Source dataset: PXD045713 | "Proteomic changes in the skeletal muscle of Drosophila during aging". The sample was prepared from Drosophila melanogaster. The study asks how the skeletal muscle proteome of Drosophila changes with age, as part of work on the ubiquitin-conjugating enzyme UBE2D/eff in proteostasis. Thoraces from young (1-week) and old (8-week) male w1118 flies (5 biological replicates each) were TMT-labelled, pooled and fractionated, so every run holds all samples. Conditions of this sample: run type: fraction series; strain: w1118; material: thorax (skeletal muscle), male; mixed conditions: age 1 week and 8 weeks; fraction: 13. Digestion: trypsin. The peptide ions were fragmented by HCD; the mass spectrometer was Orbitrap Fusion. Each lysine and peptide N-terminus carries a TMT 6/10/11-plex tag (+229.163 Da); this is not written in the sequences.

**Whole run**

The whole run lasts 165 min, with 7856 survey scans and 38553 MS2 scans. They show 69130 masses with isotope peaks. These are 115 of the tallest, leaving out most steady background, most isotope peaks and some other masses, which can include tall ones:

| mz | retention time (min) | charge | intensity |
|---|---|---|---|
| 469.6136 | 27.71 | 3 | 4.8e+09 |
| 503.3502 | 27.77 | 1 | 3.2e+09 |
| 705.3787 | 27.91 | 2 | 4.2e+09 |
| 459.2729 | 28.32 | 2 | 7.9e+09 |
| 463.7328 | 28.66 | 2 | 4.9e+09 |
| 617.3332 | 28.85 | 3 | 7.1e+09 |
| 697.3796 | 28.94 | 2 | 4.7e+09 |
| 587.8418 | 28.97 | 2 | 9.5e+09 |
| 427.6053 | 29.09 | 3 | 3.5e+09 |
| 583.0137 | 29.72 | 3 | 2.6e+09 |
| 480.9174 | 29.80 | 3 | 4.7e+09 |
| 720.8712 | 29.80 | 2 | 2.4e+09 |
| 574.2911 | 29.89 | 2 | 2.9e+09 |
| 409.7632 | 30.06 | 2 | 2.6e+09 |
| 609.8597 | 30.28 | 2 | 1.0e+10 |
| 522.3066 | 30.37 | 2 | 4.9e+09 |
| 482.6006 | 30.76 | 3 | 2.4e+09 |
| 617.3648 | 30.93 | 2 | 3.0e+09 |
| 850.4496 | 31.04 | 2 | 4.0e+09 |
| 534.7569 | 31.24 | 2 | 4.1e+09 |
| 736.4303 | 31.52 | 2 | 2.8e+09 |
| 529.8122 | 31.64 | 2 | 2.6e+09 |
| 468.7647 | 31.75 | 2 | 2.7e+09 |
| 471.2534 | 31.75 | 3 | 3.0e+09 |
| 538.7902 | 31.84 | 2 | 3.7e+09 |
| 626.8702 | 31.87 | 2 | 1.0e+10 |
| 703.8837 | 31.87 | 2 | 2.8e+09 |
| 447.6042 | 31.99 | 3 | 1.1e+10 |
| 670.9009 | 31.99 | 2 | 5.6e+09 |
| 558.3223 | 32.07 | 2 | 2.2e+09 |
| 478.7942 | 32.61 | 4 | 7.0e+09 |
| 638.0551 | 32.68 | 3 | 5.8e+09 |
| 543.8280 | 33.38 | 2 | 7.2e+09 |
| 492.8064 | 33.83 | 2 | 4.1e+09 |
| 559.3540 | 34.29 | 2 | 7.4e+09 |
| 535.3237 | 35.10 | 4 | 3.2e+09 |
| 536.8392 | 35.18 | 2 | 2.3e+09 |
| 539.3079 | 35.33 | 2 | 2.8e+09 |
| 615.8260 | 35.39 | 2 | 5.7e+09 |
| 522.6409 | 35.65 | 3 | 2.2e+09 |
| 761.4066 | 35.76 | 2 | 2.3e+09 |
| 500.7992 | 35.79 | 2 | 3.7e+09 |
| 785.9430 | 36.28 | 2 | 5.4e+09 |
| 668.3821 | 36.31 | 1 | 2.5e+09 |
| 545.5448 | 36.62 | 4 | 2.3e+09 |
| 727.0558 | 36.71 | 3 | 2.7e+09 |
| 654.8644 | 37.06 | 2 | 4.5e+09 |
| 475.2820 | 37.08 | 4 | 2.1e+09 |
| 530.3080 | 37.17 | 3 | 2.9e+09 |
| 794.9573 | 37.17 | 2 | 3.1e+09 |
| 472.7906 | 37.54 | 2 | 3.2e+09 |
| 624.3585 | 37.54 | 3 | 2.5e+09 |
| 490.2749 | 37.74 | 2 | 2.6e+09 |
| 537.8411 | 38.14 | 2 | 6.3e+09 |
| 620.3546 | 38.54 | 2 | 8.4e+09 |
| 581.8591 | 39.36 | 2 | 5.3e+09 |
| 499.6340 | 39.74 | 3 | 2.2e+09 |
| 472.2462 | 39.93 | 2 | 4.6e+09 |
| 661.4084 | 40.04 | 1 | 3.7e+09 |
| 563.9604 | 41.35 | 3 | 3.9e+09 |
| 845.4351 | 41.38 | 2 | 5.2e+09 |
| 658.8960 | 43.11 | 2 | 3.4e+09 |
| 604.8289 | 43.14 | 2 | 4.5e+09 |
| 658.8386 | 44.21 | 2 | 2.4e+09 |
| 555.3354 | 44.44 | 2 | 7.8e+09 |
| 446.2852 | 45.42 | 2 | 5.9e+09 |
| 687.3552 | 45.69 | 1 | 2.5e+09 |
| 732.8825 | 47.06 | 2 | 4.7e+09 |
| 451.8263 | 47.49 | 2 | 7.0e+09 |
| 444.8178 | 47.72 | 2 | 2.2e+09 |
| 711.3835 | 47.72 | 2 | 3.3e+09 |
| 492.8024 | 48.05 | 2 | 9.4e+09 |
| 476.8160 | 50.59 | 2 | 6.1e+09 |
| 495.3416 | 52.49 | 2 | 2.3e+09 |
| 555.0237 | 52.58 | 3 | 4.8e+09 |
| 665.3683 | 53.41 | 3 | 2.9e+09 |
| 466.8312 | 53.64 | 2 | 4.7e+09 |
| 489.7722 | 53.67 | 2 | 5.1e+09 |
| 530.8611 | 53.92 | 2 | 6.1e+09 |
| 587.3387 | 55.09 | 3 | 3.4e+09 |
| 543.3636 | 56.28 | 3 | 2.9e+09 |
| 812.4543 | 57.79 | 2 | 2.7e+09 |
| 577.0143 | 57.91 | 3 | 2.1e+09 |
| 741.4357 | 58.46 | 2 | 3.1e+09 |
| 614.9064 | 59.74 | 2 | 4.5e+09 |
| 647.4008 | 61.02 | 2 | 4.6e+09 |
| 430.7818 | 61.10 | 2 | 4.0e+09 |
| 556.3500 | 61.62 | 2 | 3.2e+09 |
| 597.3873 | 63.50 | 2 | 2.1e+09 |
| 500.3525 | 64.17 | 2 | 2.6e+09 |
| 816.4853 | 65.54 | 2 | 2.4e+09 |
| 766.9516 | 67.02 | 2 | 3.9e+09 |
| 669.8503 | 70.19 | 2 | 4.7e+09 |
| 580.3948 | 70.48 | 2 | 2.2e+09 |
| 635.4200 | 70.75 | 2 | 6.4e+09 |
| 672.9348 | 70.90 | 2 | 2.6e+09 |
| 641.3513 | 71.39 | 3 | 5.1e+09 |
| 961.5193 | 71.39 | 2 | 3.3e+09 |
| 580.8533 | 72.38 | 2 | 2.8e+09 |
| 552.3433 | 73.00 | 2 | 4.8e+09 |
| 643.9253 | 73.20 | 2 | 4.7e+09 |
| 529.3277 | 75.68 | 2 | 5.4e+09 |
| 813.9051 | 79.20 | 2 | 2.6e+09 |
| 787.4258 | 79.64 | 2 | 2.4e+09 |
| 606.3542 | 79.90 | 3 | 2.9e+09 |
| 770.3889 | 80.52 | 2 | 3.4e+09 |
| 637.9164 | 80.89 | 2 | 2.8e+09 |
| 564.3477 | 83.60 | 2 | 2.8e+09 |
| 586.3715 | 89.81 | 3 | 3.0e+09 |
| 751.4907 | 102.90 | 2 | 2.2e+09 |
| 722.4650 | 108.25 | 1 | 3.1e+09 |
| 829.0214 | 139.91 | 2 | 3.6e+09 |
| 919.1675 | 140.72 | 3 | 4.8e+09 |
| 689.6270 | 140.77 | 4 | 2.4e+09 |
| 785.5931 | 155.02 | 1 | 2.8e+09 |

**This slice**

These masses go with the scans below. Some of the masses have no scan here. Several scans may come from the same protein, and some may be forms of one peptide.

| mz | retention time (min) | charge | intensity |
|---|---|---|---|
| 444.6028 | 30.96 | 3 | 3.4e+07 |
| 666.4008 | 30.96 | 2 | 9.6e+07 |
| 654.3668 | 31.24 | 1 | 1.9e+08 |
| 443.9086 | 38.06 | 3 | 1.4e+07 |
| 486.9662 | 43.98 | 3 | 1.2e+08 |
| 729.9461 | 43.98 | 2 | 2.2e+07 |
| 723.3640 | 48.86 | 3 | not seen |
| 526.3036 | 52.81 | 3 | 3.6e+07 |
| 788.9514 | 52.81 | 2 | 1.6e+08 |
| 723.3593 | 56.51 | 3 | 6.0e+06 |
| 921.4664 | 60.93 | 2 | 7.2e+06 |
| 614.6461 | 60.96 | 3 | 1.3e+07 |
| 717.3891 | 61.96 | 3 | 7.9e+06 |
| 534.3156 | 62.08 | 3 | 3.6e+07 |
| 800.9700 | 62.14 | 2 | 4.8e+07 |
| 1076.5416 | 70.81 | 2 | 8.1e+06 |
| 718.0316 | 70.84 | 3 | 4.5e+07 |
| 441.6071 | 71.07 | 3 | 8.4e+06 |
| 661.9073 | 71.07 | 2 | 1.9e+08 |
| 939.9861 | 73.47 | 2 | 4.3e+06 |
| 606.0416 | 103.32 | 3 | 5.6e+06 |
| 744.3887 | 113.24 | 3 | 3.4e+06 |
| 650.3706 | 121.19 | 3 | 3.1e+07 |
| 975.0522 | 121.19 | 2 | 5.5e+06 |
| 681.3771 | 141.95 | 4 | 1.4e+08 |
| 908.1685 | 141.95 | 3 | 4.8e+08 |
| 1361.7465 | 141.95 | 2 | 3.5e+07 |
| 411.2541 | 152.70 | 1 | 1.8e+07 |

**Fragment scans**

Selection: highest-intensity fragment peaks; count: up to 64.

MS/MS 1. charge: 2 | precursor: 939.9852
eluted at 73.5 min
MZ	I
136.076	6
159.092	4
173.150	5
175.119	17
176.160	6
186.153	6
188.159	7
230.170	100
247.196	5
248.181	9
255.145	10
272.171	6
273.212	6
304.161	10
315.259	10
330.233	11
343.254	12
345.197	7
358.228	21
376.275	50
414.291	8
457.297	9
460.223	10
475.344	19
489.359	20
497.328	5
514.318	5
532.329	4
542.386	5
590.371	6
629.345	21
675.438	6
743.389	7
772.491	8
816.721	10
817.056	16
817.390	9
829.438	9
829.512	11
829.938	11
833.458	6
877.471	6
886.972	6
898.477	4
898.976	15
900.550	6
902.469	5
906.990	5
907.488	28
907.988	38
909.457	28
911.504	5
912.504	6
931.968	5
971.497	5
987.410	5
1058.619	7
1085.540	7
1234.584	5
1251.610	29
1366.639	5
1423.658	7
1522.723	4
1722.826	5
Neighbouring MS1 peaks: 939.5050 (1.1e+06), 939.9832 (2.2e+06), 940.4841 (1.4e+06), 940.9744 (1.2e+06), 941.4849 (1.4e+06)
Interpretation: QVGNNIDNYVNFPR
Match probability: 99%
Close rivals: n/a
From: Multifunctional fusion protein (P5CDh1, Q8T3P0)
Assignments: 175.119 = y1; 272.171 = y2; 909.457 = y7; 1251.610 = y10; 358.228 = b1; 457.297 = b2; 514.318 = b3; 255.145 = y2-NH3; 1234.584 = y10-NH3; 330.233 = a1; 136.076 = Imm-Y; 230.170 = cleaved tag

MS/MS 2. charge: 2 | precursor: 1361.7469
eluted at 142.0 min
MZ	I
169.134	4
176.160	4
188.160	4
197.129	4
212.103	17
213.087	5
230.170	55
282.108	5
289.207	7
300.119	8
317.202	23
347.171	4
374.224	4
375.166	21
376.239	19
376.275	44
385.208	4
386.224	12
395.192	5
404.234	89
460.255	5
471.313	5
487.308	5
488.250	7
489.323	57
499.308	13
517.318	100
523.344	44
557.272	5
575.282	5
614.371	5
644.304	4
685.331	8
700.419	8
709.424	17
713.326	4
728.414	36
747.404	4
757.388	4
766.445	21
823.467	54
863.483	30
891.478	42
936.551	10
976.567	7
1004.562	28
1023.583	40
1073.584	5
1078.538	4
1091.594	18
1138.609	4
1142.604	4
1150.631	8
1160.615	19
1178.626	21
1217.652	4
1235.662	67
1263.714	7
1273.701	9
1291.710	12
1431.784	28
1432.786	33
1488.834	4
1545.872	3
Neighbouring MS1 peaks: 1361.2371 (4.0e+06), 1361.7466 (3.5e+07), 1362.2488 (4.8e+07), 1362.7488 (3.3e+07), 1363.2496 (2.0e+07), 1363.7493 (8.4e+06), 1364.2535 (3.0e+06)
Interpretation: SSLPNYLSSLPVPDSIGGWFK
Match probability: 99%
Close rivals: n/a
From: CDGSH iron-sulfur domain protein (Cisd, Q9VAM6)
Assignments: 376.275 = y1; 523.344 = y2; 709.424 = y3; 766.445 = y4; 823.467 = y5; 936.551 = y6; 1023.583 = y7; 1138.609 = y8; 1235.662 = y9; 1431.784 = y11; 317.202 = b1; 404.234 = b2; 517.318 = b3; 614.371 = b4; 728.414 = b5; 891.478 = b6; 1004.562 = b7; 1091.594 = b8; 1178.626 = b9; 1291.710 = b10; 1217.652 = y9-H2O; 386.224 = b2-H2O; 499.308 = b3-H2O; 1073.584 = b8-H2O; 1160.615 = b9-H2O; 1273.701 = b10-H2O; 289.207 = a1; 376.239 = a2; 489.323 = a3; 700.419 = a5; 863.483 = a6; 976.567 = a7; 1150.631 = a9; 1263.714 = a10; 169.134 = int(PV-CO); 197.129 = int(PV); 212.103 = int(PN); 213.087 = int(PD); 282.108 = int(PDS-H2O); 300.119 = int(PDS); 375.166 = int(PNY); 385.208 = int(SSLP); 488.250 = int(LPNY); 575.282 = int(PNYLS); 230.170 = cleaved tag; 1432.786 = y11 isotope

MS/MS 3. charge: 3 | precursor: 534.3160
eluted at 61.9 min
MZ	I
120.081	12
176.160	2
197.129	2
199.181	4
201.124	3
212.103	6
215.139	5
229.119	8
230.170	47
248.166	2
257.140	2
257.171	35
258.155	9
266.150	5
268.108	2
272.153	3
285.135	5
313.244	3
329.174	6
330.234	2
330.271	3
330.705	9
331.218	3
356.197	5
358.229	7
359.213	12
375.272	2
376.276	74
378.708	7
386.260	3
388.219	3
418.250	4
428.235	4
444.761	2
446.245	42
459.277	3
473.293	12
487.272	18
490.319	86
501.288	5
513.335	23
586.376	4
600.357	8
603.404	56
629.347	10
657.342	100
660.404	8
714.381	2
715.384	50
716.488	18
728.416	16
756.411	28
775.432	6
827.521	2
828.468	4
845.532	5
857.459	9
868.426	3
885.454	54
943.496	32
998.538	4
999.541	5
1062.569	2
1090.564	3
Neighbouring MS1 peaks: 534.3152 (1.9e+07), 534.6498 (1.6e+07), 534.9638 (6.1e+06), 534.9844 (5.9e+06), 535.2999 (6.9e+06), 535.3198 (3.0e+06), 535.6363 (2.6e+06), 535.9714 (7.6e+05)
Interpretation: ESPNVEILNK
Match probability: 99%
Close rivals: n/a
From: Ubiquinone biosynthesis monooxygenase COQ6, mitochondrial (Coq6, Q9VMQ5)
Assignments: 376.276 = y1; 490.319 = y2; 603.404 = y3; 716.488 = y4; 845.532 = y5; 359.213 = b1; 446.245 = b2; 657.342 = b4; 756.411 = b5; 885.454 = b6; 998.538 = b7; 473.293 = y2-NH3; 586.376 = y3-NH3; 827.521 = y5-H2O; 428.235 = b2-H2O; 868.426 = b6-NH3; 331.218 = a1; 418.250 = a2; 629.347 = a4; 728.416 = a5; 857.459 = a6; 201.124 = int(VE-CO); 212.103 = int(PN); 229.119 = int(VE); 230.170 = cleaved tag; 999.541 = b7 isotope
Further peaks fit a co-eluting peptide: QELDIDFHK (3+, m/z 534.97): 487.272 = b2; 513.335 = y2; 600.357 = b3; 660.404 = y3; 715.384 = b4; 775.432 = y4; 828.468 = b5; 943.496 = b6; 1090.564 = b7

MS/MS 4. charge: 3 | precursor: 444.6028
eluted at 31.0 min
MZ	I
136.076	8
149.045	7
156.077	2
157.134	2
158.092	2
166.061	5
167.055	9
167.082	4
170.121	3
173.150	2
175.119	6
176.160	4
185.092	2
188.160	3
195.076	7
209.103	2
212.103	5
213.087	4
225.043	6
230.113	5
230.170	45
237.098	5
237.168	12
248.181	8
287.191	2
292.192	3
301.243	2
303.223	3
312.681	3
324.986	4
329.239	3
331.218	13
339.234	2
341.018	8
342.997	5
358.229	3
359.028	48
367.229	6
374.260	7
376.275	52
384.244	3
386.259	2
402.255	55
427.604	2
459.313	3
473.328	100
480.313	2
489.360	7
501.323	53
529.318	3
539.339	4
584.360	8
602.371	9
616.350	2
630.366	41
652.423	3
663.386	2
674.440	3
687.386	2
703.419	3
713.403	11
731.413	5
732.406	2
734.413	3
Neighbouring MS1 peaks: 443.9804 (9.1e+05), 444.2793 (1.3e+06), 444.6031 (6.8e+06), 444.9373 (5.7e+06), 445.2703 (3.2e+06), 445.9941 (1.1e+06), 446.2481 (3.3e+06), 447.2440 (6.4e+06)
Interpretation: TAVETQPK
Match probability: 99%
Close rivals: n/a
From: Multifunctional fusion protein (P5CDh1, Q8T3P0)
Assignments: 376.275 = y1; 473.328 = y2; 237.168 = y2^2; 331.218 = b1; 402.255 = b2; 501.323 = b3; 630.366 = b4; 731.413 = b5; 584.360 = y3-NH3; 384.244 = b2-H2O; 713.403 = b5-H2O; 303.223 = a1; 374.260 = a2; 602.371 = a4; 703.419 = a5; 212.103 = int(TQ-H2O); 230.113 = int(TQ); 230.170 = cleaved tag

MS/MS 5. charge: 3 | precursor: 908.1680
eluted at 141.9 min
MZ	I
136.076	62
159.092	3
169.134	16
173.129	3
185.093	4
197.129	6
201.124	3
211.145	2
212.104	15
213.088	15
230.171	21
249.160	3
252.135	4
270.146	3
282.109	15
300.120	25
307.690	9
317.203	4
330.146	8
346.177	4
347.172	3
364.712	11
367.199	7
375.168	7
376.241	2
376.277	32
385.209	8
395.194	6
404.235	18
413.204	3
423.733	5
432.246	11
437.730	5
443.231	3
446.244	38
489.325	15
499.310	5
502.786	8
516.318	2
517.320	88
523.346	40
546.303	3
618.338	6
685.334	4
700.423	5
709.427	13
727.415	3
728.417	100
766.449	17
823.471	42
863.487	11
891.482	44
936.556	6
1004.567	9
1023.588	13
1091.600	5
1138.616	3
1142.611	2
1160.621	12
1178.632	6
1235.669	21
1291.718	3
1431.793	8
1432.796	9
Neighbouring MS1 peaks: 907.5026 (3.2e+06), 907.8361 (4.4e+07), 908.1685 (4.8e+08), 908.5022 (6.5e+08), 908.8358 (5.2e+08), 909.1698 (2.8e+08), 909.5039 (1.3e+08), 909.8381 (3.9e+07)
The same neutral mass as scan 2, in a different charge state and at about the same time. The peaks in common include that scan's y3, y4, y5, y6, y7, y8, y9 and y11.
Interpretation: SSLPNYLSSLPVPDSIGGWFK
Match probability: 99%
Close rivals: n/a
From: CDGSH iron-sulfur domain protein (Cisd, Q9VAM6)
Assignments: 376.277 = y1; 523.346 = y2; 709.427 = y3; 766.449 = y4; 823.471 = y5; 936.556 = y6; 1023.588 = y7; 1138.616 = y8; 1235.669 = y9; 618.338 = y9^2; 1431.793 = y11; 317.203 = b1; 404.235 = b2; 517.320 = b3; 728.417 = b5; 891.482 = b6; 1004.567 = b7; 1091.600 = b8; 1178.632 = b9; 1291.718 = b10; 499.310 = b3-H2O; 1160.621 = b9-H2O; 376.241 = a2; 489.325 = a3; 700.423 = a5; 863.487 = a6; 169.134 = int(PV-CO); 173.129 = int(SL-CO); 185.093 = int(PD-CO); 197.129 = int(PV); 201.124 = int(SL); 211.145 = int(LP); 212.104 = int(PN); 213.088 = int(PD); 282.109 = int(PDS-H2O); 300.120 = int(PDS); 375.168 = int(PNY); 385.209 = int(SSLP); 413.204 = int(PDSI); 136.076 = Imm-Y; 159.092 = Imm-W; 230.171 = cleaved tag; 1432.796 = y11 isotope

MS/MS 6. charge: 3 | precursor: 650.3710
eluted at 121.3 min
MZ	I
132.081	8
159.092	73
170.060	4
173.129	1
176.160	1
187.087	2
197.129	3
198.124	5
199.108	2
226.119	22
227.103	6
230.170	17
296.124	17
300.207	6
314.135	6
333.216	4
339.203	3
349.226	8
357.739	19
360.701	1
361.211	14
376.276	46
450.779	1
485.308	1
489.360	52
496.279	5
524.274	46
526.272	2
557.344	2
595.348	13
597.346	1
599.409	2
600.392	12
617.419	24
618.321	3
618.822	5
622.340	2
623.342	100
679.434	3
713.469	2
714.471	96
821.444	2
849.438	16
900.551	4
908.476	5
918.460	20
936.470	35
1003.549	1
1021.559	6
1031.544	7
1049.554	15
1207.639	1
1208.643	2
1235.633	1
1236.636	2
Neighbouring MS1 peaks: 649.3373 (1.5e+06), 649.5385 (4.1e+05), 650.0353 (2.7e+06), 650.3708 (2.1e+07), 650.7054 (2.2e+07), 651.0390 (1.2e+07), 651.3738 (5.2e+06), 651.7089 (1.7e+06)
Interpretation: MYVPESLWPQIK
Match probability: 99%
Close rivals: n/a
From: Multifunctional fusion protein (P5CDh1, Q8T3P0)
Assignments: 376.276 = y1; 489.360 = y2; 617.419 = y3; 714.471 = y4; 357.739 = y4^2; 900.551 = y5; 450.779 = y5^2; 361.211 = b1; 524.274 = b2; 623.342 = b3; 849.438 = b5; 936.470 = b6; 1049.554 = b7; 1235.633 = b8; 599.409 = y3-H2O; 600.392 = y3-NH3; 349.226 = y4-NH3^2; 918.460 = b6-H2O; 1031.544 = b7-H2O; 333.216 = a1; 496.279 = a2; 595.348 = a3; 821.444 = a5; 908.476 = a6; 1021.559 = a7; 1207.639 = a8; 197.129 = int(VP); 198.124 = int(PQ-CO); 199.108 = int(PE-CO); 226.119 = int(PQ); 227.103 = int(PE); 296.124 = int(PES-H2O); 314.135 = int(PES); 339.203 = int(PQI); 159.092 = Imm-W; 230.170 = cleaved tag; 1208.643 = a8 isotope; 1236.636 = b8 isotope

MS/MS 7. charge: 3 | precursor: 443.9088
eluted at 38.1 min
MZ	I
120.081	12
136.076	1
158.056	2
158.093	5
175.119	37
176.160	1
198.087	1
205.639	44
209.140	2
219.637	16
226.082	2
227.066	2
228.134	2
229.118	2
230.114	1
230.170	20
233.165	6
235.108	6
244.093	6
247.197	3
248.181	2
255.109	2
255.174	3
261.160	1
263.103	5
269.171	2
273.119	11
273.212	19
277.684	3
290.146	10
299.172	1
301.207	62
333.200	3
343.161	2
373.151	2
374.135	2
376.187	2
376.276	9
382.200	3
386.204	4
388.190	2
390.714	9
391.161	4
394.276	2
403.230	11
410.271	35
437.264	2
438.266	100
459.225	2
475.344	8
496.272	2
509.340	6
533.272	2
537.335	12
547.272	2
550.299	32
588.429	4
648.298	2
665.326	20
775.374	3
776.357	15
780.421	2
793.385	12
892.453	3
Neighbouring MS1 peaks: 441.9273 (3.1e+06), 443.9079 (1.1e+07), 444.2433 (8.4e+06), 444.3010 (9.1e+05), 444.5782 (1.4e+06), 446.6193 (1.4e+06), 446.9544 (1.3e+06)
Interpretation: AHVQDFIDR
Match probability: 99%
Close rivals: n/a
From: ATP-binding cassette sub-family F member 3 (Dmel\CG9330, Q9VW13)
Assignments: 175.119 = y1; 290.146 = y2; 403.230 = y3; 550.299 = y4; 665.326 = y5; 793.385 = y6; 892.453 = y7; 301.207 = b1; 438.266 = b2; 219.637 = b2^2; 537.335 = b3; 269.171 = b3^2; 333.200 = b4^2; 780.421 = b5; 390.714 = b5^2; 158.093 = y1-NH3; 273.119 = y2-NH3; 386.204 = y3-NH3; 533.272 = y4-NH3; 648.298 = y5-NH3; 775.374 = y6-H2O; 776.357 = y6-NH3; 388.190 = y6-H2O^2; 382.200 = b5-NH3^2; 273.212 = a1; 410.271 = a2; 509.340 = a3; 228.134 = int(VQ); 229.118 = int(ID); 233.165 = int(FI-CO); 235.108 = int(DF-CO); 244.093 = int(QD); 261.160 = int(FI); 263.103 = int(DF); 343.161 = int(VQD); 376.187 = int(DFI); 391.161 = int(QDF); 120.081 = Imm-F; 230.170 = cleaved tag

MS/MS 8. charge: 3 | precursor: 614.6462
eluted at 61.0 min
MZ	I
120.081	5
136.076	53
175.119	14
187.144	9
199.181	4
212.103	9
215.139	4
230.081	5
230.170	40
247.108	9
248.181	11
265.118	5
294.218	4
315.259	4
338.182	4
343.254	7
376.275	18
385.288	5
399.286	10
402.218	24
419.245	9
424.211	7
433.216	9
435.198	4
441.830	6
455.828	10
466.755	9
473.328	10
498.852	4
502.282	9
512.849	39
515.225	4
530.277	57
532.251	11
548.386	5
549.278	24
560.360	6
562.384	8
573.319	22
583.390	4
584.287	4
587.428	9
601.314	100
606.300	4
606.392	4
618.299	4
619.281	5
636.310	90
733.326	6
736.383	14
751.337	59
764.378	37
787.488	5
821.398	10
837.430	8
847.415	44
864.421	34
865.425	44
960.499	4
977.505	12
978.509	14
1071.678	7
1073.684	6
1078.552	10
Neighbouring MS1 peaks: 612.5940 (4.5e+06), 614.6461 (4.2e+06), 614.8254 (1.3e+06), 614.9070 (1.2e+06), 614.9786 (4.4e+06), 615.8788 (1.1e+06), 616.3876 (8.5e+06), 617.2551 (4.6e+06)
Interpretation: GDQAYTLLDSPNYR
Match probability: 99%
Close rivals: n/a
From: CDK5RAP3 protein homolog (CG30291, Q95SK3)
Assignments: 175.119 = y1; 338.182 = y2; 549.278 = y4; 636.310 = y5; 751.337 = y6; 864.421 = y7; 977.505 = y8; 1078.552 = y9; 402.218 = b2; 530.277 = b3; 601.314 = b4; 764.378 = b5; 865.425 = b6; 978.509 = b7; 435.198 = y3-NH3; 532.251 = y4-NH3; 618.299 = y5-H2O; 619.281 = y5-NH3; 733.326 = y6-H2O; 584.287 = b4-NH3; 847.415 = b6-H2O; 960.499 = b7-H2O; 502.282 = a3; 573.319 = a4; 736.383 = a5; 837.430 = a6; 187.144 = int(TL-CO); 212.103 = int(PN); 215.139 = int(TL); 247.108 = int(YT-H2O); 265.118 = int(YT); 136.076 = Imm-Y; 230.170 = cleaved tag

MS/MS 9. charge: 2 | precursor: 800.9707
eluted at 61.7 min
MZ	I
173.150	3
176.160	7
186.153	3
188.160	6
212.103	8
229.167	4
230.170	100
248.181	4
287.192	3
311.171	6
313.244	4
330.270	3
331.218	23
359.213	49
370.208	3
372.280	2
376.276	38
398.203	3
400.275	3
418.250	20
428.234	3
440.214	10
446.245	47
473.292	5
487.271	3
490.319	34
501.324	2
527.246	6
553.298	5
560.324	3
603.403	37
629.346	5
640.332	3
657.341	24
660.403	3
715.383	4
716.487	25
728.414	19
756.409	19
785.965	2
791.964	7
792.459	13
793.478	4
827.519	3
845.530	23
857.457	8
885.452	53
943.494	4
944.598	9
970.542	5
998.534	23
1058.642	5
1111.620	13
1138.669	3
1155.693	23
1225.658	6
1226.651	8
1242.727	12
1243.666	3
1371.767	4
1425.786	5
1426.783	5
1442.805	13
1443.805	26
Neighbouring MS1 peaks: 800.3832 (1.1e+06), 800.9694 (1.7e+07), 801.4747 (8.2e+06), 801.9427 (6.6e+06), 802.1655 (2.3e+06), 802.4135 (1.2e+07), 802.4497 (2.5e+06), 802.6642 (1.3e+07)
The same neutral mass as scan 3, at another charge and at about the same time. Recurring here: that scan's b5, b6, b7, y1, y2, y3, y4 and y5.
Interpretation: ESPNVEILNK
Match probability: 99%
Close rivals: n/a
From: Ubiquinone biosynthesis monooxygenase COQ6, mitochondrial (Coq6, Q9VMQ5)
Assignments: 376.276 = y1; 490.319 = y2; 603.403 = y3; 716.487 = y4; 845.530 = y5; 944.598 = y6; 1058.642 = y7; 1155.693 = y8; 1242.727 = y9; 359.213 = b1; 446.245 = b2; 657.341 = b4; 756.409 = b5; 885.452 = b6; 998.534 = b7; 1111.620 = b8; 1225.658 = b9; 473.292 = y2-NH3; 827.519 = y5-H2O; 1138.669 = y8-NH3; 428.234 = b2-H2O; 331.218 = a1; 418.250 = a2; 629.346 = a4; 728.414 = a5; 857.457 = a6; 970.542 = a7; 791.964 = precursor-H2O^2; 792.459 = precursor-NH3^2; 212.103 = int(PN); 311.171 = int(PNV); 398.203 = int(SPNV); 440.214 = int(PNVE); 553.298 = int(PNVEI); 230.170 = cleaved tag; 1226.651 = b9 isotope

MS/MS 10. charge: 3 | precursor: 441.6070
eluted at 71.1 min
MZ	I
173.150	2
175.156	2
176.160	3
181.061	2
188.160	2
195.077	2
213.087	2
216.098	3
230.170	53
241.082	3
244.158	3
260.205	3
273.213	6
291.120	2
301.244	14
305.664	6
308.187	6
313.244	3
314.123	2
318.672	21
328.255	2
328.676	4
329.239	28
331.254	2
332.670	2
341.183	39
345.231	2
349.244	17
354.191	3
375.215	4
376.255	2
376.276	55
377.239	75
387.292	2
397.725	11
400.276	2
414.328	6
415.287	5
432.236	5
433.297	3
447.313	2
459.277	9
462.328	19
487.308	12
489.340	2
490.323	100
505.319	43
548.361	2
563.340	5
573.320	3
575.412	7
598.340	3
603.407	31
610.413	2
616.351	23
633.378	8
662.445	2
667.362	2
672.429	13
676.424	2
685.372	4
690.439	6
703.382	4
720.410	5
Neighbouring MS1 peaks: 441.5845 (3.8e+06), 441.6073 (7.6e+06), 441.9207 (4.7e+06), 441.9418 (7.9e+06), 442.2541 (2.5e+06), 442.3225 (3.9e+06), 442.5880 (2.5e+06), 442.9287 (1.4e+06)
Interpretation: FLLSQEK
Match probability: 99%
Close rivals: n/a
From: Major facilitator superfamily (MFS) profile domain-containing protein (Dmel\CG31103, Q9VBV9)
Assignments: 376.276 = y1; 505.319 = y2; 633.378 = y3; 720.410 = y4; 377.239 = b1; 490.323 = b2; 603.407 = b3; 690.439 = b4; 487.308 = y2-H2O; 244.158 = y2-H2O^2; 616.351 = y3-NH3; 308.187 = y3-H2O^2; 703.382 = y4-NH3; 672.429 = b4-H2O; 349.244 = a1; 462.328 = a2; 575.412 = a3; 662.445 = a4; 216.098 = int(SQ); 230.170 = cleaved tag

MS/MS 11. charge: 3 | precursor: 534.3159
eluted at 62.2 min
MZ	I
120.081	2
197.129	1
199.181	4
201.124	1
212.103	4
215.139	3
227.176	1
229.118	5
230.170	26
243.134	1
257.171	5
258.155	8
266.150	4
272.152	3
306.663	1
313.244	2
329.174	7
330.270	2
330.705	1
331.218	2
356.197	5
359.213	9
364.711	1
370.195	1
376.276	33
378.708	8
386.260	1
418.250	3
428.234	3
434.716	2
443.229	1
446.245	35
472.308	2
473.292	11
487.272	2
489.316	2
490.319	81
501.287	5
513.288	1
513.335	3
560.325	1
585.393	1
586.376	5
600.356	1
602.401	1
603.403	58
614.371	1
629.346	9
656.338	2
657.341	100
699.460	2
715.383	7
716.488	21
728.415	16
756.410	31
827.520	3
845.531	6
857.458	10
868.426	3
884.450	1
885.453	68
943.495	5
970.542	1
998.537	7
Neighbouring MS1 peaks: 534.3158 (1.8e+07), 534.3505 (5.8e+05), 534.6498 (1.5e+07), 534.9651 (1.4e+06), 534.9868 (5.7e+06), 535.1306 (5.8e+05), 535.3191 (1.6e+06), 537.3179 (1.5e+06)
The same precursor as scan 3 and at about the same time. Shared peaks include scan 3's b5, b6, b7, y1, y2, y3, y4 and y5.
Interpretation: ESPNVEILNK
Match probability: 99%
Close rivals: n/a
From: Ubiquinone biosynthesis monooxygenase COQ6, mitochondrial (Coq6, Q9VMQ5)
Assignments: 376.276 = y1; 490.319 = y2; 603.403 = y3; 716.488 = y4; 845.531 = y5; 359.213 = b1; 446.245 = b2; 657.341 = b4; 756.410 = b5; 885.453 = b6; 998.537 = b7; 472.308 = y2-H2O; 473.292 = y2-NH3; 585.393 = y3-H2O; 586.376 = y3-NH3; 699.460 = y4-NH3; 827.520 = y5-H2O; 428.234 = b2-H2O; 868.426 = b6-NH3; 331.218 = a1; 418.250 = a2; 629.346 = a4; 728.415 = a5; 857.458 = a6; 970.542 = a7; 199.181 = int(IL-CO); 201.124 = int(VE-CO); 212.103 = int(PN); 215.139 = int(EI-CO); 227.176 = int(IL); 229.118 = int(VE); 243.134 = int(EI); 230.170 = cleaved tag

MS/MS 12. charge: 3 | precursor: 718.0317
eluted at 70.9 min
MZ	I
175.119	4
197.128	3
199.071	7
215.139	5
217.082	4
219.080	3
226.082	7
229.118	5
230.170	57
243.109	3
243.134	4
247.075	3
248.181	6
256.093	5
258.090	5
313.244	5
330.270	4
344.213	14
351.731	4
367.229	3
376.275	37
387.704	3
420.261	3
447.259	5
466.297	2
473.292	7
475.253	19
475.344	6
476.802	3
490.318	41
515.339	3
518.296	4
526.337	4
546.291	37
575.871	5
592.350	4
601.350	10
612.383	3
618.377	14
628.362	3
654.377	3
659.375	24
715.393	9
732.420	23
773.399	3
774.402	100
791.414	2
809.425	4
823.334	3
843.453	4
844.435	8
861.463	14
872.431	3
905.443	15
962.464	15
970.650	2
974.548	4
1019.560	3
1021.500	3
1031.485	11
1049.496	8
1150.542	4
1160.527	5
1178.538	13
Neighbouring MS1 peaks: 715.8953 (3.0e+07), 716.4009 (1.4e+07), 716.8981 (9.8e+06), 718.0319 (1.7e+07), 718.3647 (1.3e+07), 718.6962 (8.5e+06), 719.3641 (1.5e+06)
Interpretation: NMALDMGSELENQNK
Match probability: 99%
Close rivals: n/a
From: Synaptosomal-associated protein (Snap24, Q9VH76)
Assignments: 376.275 = y1; 490.318 = y2; 618.377 = y3; 732.420 = y4; 861.463 = y5; 974.548 = y6; 344.213 = b1; 475.253 = b2; 546.291 = b3; 659.375 = b4; 774.402 = b5; 905.443 = b6; 962.464 = b7; 1049.496 = b8; 1178.538 = b9; 473.292 = y2-NH3; 601.350 = y3-NH3; 715.393 = y4-NH3; 843.453 = y5-H2O; 844.435 = y5-NH3; 1031.485 = b8-H2O; 1160.527 = b9-H2O; 447.259 = a2; 518.296 = a3; 1021.500 = a8; 1150.542 = a9; 199.071 = int(SE-H2O); 215.139 = int(EL-CO); 217.082 = int(SE); 219.080 = int(DM-CO); 229.118 = int(LD); 243.109 = int(NQ); 243.134 = int(EL); 247.075 = int(DM); 230.170 = cleaved tag

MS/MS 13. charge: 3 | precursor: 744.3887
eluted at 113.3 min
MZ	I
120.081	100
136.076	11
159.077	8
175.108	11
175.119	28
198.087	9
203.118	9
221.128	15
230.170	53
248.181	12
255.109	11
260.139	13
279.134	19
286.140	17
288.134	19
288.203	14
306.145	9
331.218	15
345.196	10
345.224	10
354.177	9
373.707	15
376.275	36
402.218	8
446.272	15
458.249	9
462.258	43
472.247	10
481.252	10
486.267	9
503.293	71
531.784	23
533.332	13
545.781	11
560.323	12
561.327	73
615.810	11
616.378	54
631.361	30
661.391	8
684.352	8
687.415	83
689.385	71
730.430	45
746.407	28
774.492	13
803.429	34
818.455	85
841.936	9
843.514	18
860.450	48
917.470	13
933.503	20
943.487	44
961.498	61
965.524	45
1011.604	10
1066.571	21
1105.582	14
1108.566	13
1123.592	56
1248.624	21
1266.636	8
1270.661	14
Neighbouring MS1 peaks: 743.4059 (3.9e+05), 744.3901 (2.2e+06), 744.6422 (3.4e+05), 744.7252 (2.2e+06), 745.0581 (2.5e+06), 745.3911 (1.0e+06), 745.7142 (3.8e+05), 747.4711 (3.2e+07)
Interpretation: TMVQGGGTFGTFMAIGTGIR
Match probability: 99%
Close rivals: n/a
From: Reactive oxygen species modulator 1 (Dmel\CG6878, Q9VUM2)
Assignments: 175.119 = y1; 288.203 = y2; 345.224 = y3; 446.272 = y4; 503.293 = y5; 616.378 = y6; 687.415 = y7; 818.455 = y8; 965.524 = y9; 1066.571 = y10; 1123.592 = y11; 1270.661 = y12; 331.218 = b1; 462.258 = b2; 561.327 = b3; 689.385 = b4; 746.407 = b5; 803.429 = b6; 860.450 = b7; 961.498 = b8; 1108.566 = b9; 1266.636 = b11; 486.267 = y5-NH3; 1105.582 = y11-H2O; 943.487 = b8-H2O; 1248.624 = b11-H2O; 533.332 = a3; 661.391 = a4; 933.503 = a8; 159.077 = int(GT); 288.134 = int(GTF-H2O); 306.145 = int(GTF); 120.081 = Imm-F; 230.170 = cleaved tag

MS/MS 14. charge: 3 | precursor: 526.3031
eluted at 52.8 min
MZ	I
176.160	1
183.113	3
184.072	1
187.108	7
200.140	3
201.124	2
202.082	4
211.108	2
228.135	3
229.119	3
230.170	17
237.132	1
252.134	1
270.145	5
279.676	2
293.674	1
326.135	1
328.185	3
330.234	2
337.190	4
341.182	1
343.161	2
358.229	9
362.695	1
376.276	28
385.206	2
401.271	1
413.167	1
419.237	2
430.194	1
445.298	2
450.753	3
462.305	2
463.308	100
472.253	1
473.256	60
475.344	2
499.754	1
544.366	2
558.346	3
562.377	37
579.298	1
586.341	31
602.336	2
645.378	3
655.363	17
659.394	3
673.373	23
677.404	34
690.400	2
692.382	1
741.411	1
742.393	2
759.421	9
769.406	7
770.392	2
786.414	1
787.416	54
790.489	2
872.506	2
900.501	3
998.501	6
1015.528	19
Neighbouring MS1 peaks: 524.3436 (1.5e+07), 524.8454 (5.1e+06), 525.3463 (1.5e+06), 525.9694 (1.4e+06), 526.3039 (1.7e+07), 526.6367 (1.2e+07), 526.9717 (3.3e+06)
Interpretation: QDLSNLDVSK
Match probability: 99%
Close rivals: n/a
From: Eukaryotic translation initiation factor 2 subunit 3 (eIF2gamma, Q24208) (or a close relative)
Assignments: 376.276 = y1; 463.308 = y2; 562.377 = y3; 677.404 = y4; 790.489 = y5; 358.229 = b1; 473.256 = b2; 586.341 = b3; 673.373 = b4; 787.416 = b5; 900.501 = b6; 1015.528 = b7; 445.298 = y2-H2O; 544.366 = y3-H2O; 659.394 = y4-H2O; 655.363 = b4-H2O; 769.406 = b5-H2O; 770.392 = b5-NH3; 998.501 = b7-NH3; 330.234 = a1; 558.346 = a3; 645.378 = a4; 759.421 = a5; 872.506 = a6; 183.113 = int(LS-H2O); 184.072 = int(SN-H2O); 187.108 = int(VS); 200.140 = int(NL-CO); 201.124 = int(LS); 202.082 = int(SN); 228.135 = int(NL); 229.119 = int(DL); 328.185 = int(LDV); 343.161 = int(NLD); 430.194 = int(DLSN); 230.170 = cleaved tag

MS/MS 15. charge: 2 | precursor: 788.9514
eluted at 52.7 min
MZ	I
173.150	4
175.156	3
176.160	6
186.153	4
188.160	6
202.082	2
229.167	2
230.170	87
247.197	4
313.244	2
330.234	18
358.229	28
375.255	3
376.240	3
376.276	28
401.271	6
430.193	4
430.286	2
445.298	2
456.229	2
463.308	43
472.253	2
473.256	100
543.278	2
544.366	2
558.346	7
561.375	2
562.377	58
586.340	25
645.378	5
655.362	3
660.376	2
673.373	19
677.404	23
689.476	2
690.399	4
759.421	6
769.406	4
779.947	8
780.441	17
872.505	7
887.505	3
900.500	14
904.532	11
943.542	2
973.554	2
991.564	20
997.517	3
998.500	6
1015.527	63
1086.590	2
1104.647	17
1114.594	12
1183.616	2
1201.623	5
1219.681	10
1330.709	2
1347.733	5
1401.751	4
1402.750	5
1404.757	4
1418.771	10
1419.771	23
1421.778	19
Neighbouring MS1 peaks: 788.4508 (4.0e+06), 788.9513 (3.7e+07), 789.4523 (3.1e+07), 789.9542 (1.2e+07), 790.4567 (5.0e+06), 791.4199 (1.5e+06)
Same neutral mass as scan 14, in a different charge state and at about the same time. The peaks in common include that scan's b3, b4, b6, b7, y1, y2, y3 and y4.
Interpretation: QDLSNLDVSK
Match probability: 99%
Close rivals: n/a
From: Eukaryotic translation initiation factor 2 subunit 3 (eIF2gamma, Q24208) (or a close relative)
Assignments: 376.276 = y1; 463.308 = y2; 562.377 = y3; 677.404 = y4; 904.532 = y6; 991.564 = y7; 1104.647 = y8; 1219.681 = y9; 358.229 = b1; 473.256 = b2; 586.340 = b3; 673.373 = b4; 900.500 = b6; 1015.527 = b7; 1114.594 = b8; 1201.623 = b9; 445.298 = y2-H2O; 544.366 = y3-H2O; 660.376 = y4-NH3; 887.505 = y6-NH3; 973.554 = y7-H2O; 456.229 = b2-NH3; 655.362 = b4-H2O; 769.406 = b5-H2O; 997.517 = b7-H2O; 998.500 = b7-NH3; 1183.616 = b9-H2O; 330.234 = a1; 558.346 = a3; 645.378 = a4; 872.505 = a6; 779.947 = precursor-H2O^2; 780.441 = precursor-NH3^2; 202.082 = int(SN); 430.193 = int(DLSN); 230.170 = cleaved tag

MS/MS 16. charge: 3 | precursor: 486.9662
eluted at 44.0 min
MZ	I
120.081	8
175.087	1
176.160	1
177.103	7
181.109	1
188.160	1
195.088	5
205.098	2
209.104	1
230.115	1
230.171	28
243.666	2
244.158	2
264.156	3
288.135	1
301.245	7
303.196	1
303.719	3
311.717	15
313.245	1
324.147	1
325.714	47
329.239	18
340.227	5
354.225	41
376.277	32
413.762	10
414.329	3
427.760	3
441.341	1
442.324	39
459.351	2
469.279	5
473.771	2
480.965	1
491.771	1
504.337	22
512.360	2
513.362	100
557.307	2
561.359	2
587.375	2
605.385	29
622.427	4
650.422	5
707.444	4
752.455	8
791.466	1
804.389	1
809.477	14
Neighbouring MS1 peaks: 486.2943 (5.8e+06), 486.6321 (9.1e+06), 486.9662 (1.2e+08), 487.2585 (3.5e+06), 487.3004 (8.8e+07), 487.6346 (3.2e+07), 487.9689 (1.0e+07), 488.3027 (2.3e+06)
Interpretation: VLAHGFTQK
Match probability: 99%
Close rivals: n/a
From: Glutathione synthetase (Gss2, Q86B44)
Assignments: 376.277 = y1; 504.337 = y2; 605.385 = y3; 303.196 = y3^2; 752.455 = y4; 809.477 = y5; 473.771 = y6^2; 329.239 = b1; 442.324 = b2; 513.362 = b3; 650.422 = b4; 325.714 = b4^2; 707.444 = b5; 354.225 = b5^2; 427.760 = b6^2; 244.158 = y2-NH3^2; 587.375 = y3-H2O; 791.466 = y5-H2O; 469.279 = b7-H2O^2; 301.245 = a1; 414.329 = a2; 622.427 = a4; 480.965 = precursor-H2O^3; 177.103 = int(GF-CO); 181.109 = int(AH-CO); 195.088 = int(HG); 205.098 = int(GF); 209.104 = int(AH); 230.115 = int(TQ); 120.081 = Imm-F; 230.171 = cleaved tag

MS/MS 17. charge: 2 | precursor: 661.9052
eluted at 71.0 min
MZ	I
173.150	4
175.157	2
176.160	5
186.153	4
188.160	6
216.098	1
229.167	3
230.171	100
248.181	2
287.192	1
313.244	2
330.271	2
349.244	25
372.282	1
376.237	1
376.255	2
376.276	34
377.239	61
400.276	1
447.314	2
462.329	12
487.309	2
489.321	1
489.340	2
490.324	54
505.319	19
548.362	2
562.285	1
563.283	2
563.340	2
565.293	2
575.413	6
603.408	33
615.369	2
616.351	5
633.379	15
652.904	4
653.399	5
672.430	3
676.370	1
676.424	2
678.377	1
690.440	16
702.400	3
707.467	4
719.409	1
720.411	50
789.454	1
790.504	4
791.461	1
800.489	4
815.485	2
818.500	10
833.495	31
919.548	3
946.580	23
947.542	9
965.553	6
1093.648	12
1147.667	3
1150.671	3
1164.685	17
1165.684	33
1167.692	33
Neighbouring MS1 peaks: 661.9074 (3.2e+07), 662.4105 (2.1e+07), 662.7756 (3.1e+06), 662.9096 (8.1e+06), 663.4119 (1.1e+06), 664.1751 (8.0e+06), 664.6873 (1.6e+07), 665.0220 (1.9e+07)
Same neutral mass as scan 10, in a different charge state and at about the same time. Recurring here: that scan's b1, b2, b3, b4, y1, y2, y3 and y4.
Interpretation: FLLSQEK
Match probability: 99%
Close rivals: n/a
From: Major facilitator superfamily (MFS) profile domain-containing protein (Dmel\CG31103, Q9VBV9)
Assignments: 376.276 = y1; 505.319 = y2; 633.379 = y3; 720.411 = y4; 833.495 = y5; 946.580 = y6; 377.239 = b1; 490.324 = b2; 603.408 = b3; 690.440 = b4; 818.500 = b5; 947.542 = b6; 487.309 = y2-H2O; 615.369 = y3-H2O; 616.351 = y3-NH3; 702.400 = y4-H2O; 815.485 = y5-H2O; 672.430 = b4-H2O; 800.489 = b5-H2O; 349.244 = a1; 462.329 = a2; 575.413 = a3; 790.504 = a5; 919.548 = a6; 652.904 = precursor-H2O^2; 653.399 = precursor-NH3^2; 216.098 = int(SQ); 230.171 = cleaved tag

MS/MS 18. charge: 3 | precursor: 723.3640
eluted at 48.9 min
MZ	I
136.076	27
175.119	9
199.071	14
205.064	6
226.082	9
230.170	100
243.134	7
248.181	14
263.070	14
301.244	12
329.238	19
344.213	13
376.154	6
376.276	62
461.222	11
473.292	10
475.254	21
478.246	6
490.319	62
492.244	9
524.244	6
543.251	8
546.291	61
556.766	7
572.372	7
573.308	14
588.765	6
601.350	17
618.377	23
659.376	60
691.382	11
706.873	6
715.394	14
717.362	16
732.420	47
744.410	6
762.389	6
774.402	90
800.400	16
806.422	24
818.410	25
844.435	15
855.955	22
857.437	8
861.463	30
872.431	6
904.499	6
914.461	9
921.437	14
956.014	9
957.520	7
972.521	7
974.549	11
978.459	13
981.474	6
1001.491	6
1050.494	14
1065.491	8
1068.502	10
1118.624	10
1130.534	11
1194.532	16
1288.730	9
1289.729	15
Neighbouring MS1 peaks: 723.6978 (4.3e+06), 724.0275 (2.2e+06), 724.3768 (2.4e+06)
Against scan 12, the neutral mass is about 16.00 Da heavier. Recurring here: scan 12's b4, b5, y1, y2, y3, y4, y5 and y6. Moved by the same mass: that scan's b6 to 921.437, b7 to 978.459, b8 to 1065.491, b9 to 1194.532.
Interpretation: NMALDM[+15.9949]GSELENQNK
Match probability: 99%
Close rivals: n/a
From: Synaptosomal-associated protein (Snap24, Q9VH76)
Assignments: 376.276 = y1; 490.319 = y2; 618.377 = y3; 732.420 = y4; 861.463 = y5; 974.549 = y6; 344.213 = b1; 475.254 = b2; 546.291 = b3; 659.376 = b4; 774.402 = b5; 921.437 = b6; 978.459 = b7; 1065.491 = b8; 1194.532 = b9; 473.292 = y2-NH3; 601.350 = y3-NH3; 715.394 = y4-NH3; 844.435 = y5-NH3; 957.520 = y6-NH3; 857.437 = b6-CH4SO; 914.461 = b7-CH4SO; 1001.491 = b8-CH4SO; 1130.534 = b9-CH4SO; 717.362 = precursor-H2O^3; 205.064 = int(M[+15.9949]G); 243.134 = int(EL); 263.070 = int(DM[+15.9949]); 376.154 = int(LDM[+15.9949]); 230.170 = cleaved tag

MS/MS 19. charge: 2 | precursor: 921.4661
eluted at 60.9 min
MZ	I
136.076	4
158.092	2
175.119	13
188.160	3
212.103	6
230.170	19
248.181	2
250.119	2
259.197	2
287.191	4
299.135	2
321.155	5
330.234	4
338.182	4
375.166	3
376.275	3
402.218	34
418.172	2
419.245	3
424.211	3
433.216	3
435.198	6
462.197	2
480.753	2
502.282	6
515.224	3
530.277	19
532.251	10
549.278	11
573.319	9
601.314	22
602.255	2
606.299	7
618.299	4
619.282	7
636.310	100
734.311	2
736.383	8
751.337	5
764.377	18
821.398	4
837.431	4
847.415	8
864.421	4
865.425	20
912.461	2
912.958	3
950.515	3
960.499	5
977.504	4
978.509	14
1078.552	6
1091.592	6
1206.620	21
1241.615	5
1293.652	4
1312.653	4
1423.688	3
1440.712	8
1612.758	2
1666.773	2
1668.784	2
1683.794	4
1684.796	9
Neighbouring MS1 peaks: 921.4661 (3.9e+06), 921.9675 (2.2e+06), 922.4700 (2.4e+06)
The same neutral mass as scan 8, at another charge and at about the same time. Shared peaks include scan 8's y1, y2, y4, y5, y6, y7, y8 and y9.
Interpretation: GDQAYTLLDSPNYR
Match probability: 99%
Close rivals: n/a
From: CDK5RAP3 protein homolog (CG30291, Q95SK3)
Assignments: 175.119 = y1; 338.182 = y2; 549.278 = y4; 636.310 = y5; 751.337 = y6; 864.421 = y7; 977.504 = y8; 1078.552 = y9; 1241.615 = y10; 1312.653 = y11; 1440.712 = y12; 287.191 = b1; 402.218 = b2; 530.277 = b3; 601.314 = b4; 764.377 = b5; 865.425 = b6; 978.509 = b7; 1091.592 = b8; 1206.620 = b9; 1293.652 = b10; 158.092 = y1-NH3; 321.155 = y2-NH3; 435.198 = y3-NH3; 532.251 = y4-NH3; 618.299 = y5-H2O; 619.282 = y5-NH3; 734.311 = y6-NH3; 1423.688 = y12-NH3; 847.415 = b6-H2O; 960.499 = b7-H2O; 259.197 = a1; 502.282 = a3; 573.319 = a4; 736.383 = a5; 837.431 = a6; 950.515 = a7; 912.461 = precursor-H2O^2; 912.958 = precursor-NH3^2; 212.103 = int(PN); 299.135 = int(SPN); 375.166 = int(PNY); 462.197 = int(SPNY); 136.076 = Imm-Y; 230.170 = cleaved tag

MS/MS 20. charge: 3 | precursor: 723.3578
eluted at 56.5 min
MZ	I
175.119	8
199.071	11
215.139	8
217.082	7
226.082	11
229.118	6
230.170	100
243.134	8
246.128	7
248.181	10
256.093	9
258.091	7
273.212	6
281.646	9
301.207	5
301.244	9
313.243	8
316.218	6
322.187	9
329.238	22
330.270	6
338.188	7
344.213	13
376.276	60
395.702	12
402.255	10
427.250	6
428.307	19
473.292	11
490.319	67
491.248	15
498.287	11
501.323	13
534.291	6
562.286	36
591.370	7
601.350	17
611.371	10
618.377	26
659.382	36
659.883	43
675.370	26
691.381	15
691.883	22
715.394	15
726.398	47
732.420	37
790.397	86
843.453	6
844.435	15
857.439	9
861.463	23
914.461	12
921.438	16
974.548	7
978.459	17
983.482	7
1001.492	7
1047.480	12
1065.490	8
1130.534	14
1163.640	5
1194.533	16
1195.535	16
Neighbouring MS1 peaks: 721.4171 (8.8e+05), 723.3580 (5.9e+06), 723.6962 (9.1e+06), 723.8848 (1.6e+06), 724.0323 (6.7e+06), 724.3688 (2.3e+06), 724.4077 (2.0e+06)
The same precursor as scan 18, but 8 min later. A modification may sit on another residue here, which would move the fragments between the two sites. The peaks in common include that scan's b8, b9, y1, y2, y3, y4, y5 and y6.
Interpretation: NM[+15.9949]ALDMGSELENQNK
Match probability: 90%
Close rivals: n/a
From: Synaptosomal-associated protein (Snap24, Q9VH76)
Assignments: 376.276 = y1; 490.319 = y2; 618.377 = y3; 732.420 = y4; 861.463 = y5; 974.548 = y6; 344.213 = b1; 491.248 = b2; 562.286 = b3; 675.370 = b4; 790.397 = b5; 921.438 = b6; 978.459 = b7; 1065.490 = b8; 1194.533 = b9; 473.292 = y2-NH3; 601.350 = y3-NH3; 715.394 = y4-NH3; 843.453 = y5-H2O; 844.435 = y5-NH3; 427.250 = b2-CH4SO; 498.287 = b3-CH4SO; 611.371 = b4-CH4SO; 726.398 = b5-CH4SO; 857.439 = b6-CH4SO; 914.461 = b7-CH4SO; 1001.492 = b8-CH4SO; 1047.480 = b8-H2O; 1130.534 = b9-CH4SO; 316.218 = a1; 534.291 = a3; 199.071 = int(SE-H2O); 215.139 = int(EL-CO); 217.082 = int(SE); 229.118 = int(LD); 243.134 = int(EL); 230.170 = cleaved tag; 1195.535 = b9 isotope

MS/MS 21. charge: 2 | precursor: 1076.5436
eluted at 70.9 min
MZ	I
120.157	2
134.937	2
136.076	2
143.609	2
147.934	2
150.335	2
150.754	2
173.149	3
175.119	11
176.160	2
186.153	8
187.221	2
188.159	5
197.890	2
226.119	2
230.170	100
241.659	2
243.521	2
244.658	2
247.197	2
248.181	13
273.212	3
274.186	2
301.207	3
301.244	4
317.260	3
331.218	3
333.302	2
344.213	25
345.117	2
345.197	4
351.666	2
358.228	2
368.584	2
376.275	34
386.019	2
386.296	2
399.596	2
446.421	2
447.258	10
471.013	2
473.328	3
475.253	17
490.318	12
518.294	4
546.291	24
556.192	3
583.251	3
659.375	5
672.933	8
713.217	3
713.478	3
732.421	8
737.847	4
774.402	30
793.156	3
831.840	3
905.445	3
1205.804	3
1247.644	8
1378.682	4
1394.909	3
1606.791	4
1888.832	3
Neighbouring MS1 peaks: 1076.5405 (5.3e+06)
The same neutral mass as scan 12, in a different charge state and at about the same time. Shared peaks include that scan's b2, b3, b4, b5, b6, y1, y2 and y4.
Interpretation: NMALDMGSELENQNK
Match probability: 99%
Close rivals: n/a
From: Synaptosomal-associated protein (Snap24, Q9VH76)
Assignments: 376.275 = y1; 490.318 = y2; 732.421 = y4; 1247.644 = y9; 1378.682 = y10; 1606.791 = y12; 344.213 = b1; 475.253 = b2; 546.291 = b3; 659.375 = b4; 774.402 = b5; 905.445 = b6; 447.258 = a2; 518.294 = a3; 230.170 = cleaved tag

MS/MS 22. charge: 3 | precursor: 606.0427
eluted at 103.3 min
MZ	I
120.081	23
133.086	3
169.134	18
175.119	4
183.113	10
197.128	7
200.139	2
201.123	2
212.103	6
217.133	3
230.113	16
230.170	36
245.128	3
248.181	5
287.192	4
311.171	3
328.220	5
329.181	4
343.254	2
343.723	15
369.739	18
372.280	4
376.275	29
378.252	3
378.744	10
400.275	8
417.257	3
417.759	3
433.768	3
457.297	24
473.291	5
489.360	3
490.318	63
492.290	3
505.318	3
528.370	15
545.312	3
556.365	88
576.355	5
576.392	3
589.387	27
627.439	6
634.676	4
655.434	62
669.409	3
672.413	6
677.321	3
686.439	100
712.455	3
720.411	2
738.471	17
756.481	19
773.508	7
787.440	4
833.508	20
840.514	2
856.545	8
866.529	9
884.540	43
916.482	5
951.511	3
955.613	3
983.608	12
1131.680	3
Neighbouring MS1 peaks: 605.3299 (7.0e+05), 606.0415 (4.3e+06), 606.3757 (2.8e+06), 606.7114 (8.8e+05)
Interpretation: GIGVVTQVFPVNK
Match probability: 99%
Close rivals: n/a
From: SD03629p (Gtpbp2, Q960F7)
Assignments: 376.275 = y1; 490.318 = y2; 589.387 = y3; 686.439 = y4; 343.723 = y4^2; 833.508 = y5; 417.257 = y5^2; 287.192 = b1; 400.275 = b2; 457.297 = b3; 556.365 = b4; 655.434 = b5; 756.481 = b6; 884.540 = b7; 983.608 = b8; 473.291 = y2-NH3; 669.409 = y4-NH3; 738.471 = b6-H2O; 866.529 = b7-H2O; 372.280 = a2; 528.370 = a4; 627.439 = a5; 856.545 = a7; 955.613 = a8; 169.134 = int(PV-CO); 183.113 = int(VT-H2O); 197.128 = int(PV); 201.123 = int(VT); 212.103 = int(TQ-H2O); 217.133 = int(FP-CO); 230.113 = int(TQ); 245.128 = int(FP); 311.171 = int(PVN); 329.181 = int(VTQ); 120.081 = Imm-F; 230.170 = cleaved tag; 417.759 = y5^2 isotope

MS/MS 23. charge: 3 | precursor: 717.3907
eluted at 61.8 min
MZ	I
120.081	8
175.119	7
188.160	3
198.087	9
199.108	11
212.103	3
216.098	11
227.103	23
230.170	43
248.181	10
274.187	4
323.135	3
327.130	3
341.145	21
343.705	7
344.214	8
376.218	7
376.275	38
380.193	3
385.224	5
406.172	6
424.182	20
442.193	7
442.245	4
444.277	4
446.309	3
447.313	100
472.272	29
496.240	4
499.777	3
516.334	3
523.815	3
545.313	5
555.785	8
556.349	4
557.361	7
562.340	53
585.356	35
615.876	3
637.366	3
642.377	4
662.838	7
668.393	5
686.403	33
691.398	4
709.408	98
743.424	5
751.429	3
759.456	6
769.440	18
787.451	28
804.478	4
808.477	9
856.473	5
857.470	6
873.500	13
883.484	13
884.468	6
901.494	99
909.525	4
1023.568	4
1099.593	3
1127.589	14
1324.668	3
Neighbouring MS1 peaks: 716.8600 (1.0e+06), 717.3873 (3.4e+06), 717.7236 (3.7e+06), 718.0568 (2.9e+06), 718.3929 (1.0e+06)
Interpretation: NQLTTNPENTVFDAK
Match probability: 99%
Close rivals: n/a
From: Endoplasmic reticulum chaperone BiP (Hsc70-3, P29844)
Assignments: 376.275 = y1; 447.313 = y2; 562.340 = y3; 709.408 = y4; 808.477 = y5; 909.525 = y6; 1023.568 = y7; 344.214 = b1; 472.272 = b2; 585.356 = b3; 686.403 = b4; 787.451 = b5; 901.494 = b6; 1127.589 = b8; 545.313 = y3-NH3; 691.398 = y4-H2O; 668.393 = b4-H2O; 769.440 = b5-H2O; 883.484 = b6-H2O; 884.468 = b6-NH3; 1324.668 = b10-H2O; 444.277 = a2; 557.361 = a3; 759.456 = a5; 873.500 = a6; 1099.593 = a8; 198.087 = int(TN-H2O); 199.108 = int(PE-CO); 212.103 = int(NP); 216.098 = int(TN); 227.103 = int(PE); 323.135 = int(NPE-H2O); 341.145 = int(NPE); 442.193 = int(TNPE); 120.081 = Imm-F; 230.170 = cleaved tag

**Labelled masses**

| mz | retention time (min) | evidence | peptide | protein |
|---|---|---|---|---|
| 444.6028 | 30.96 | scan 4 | TAVETQPK | P5CDh1 |
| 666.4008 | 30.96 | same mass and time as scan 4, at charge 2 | TAVETQPK | P5CDh1 |
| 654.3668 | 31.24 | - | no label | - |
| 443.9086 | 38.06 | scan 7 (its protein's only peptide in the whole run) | AHVQDFIDR | ATP-binding cassette sub-family F member 3 (Q9VW13) (rests on one peptide) |
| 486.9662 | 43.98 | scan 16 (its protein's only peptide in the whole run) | VLAHGFTQK | Gss2 (rests on one peptide) |
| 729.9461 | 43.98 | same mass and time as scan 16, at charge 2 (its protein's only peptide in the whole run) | VLAHGFTQK | Gss2 (rests on one peptide) |
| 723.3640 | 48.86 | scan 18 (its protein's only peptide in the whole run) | NMALDM[+15.9949]GSELENQNK | Snap24 (rests on one peptide) |
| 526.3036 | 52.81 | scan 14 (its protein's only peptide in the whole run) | QDLSNLDVSK | eIF2gamma (or a close relative) (rests on one peptide) |
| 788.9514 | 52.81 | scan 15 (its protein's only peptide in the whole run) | QDLSNLDVSK | eIF2gamma (or a close relative) (rests on one peptide) |
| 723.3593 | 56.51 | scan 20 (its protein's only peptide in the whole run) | NM[+15.9949]ALDMGSELENQNK | Snap24 (rests on one peptide) |
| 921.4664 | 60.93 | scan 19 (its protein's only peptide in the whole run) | GDQAYTLLDSPNYR | CG30291 (rests on one peptide) |
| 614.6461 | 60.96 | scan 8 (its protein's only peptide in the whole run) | GDQAYTLLDSPNYR | CG30291 (rests on one peptide) |
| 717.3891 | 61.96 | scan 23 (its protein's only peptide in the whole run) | NQLTTNPENTVFDAK | Hsc70-3 (rests on one peptide) |
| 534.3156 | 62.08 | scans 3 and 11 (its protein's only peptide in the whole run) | ESPNVEILNK | Coq6 (rests on one peptide) |
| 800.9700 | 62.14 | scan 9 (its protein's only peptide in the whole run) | ESPNVEILNK | Coq6 (rests on one peptide) |
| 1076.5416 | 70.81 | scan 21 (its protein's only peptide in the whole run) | NMALDMGSELENQNK | Snap24 (rests on one peptide) |
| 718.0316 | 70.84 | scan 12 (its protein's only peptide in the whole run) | NMALDMGSELENQNK | Snap24 (rests on one peptide) |
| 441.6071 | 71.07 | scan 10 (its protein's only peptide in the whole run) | FLLSQEK | Major facilitator superfamily (MFS) profile domain-containing protein (Q9VBV9) (rests on one peptide) |
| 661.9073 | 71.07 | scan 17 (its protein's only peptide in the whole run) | FLLSQEK | Major facilitator superfamily (MFS) profile domain-containing protein (Q9VBV9) (rests on one peptide) |
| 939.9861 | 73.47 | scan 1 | QVGNNIDNYVNFPR | P5CDh1 |
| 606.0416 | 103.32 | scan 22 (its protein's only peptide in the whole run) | GIGVVTQVFPVNK | Gtpbp2 (rests on one peptide) |
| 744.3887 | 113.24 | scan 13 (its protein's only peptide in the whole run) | TMVQGGGTFGTFMAIGTGIR | Reactive oxygen species modulator 1 (Q9VUM2) (rests on one peptide) |
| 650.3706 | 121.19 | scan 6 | MYVPESLWPQIK | P5CDh1 |
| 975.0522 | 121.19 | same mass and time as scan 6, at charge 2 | MYVPESLWPQIK | P5CDh1 |
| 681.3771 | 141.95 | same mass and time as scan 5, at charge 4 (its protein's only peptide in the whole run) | SSLPNYLSSLPVPDSIGGWFK | Cisd (rests on one peptide) |
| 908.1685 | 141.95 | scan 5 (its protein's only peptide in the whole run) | SSLPNYLSSLPVPDSIGGWFK | Cisd (rests on one peptide) |
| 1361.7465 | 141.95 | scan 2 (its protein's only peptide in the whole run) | SSLPNYLSSLPVPDSIGGWFK | Cisd (rests on one peptide) |
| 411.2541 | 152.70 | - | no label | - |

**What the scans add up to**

- Scans 1, 4 and 6: 3 peptides of Multifunctional fusion protein (P5CDh1, Q8T3P0). These scans cover residues 117-124, 308-321 and 365-376 of its 574 residues.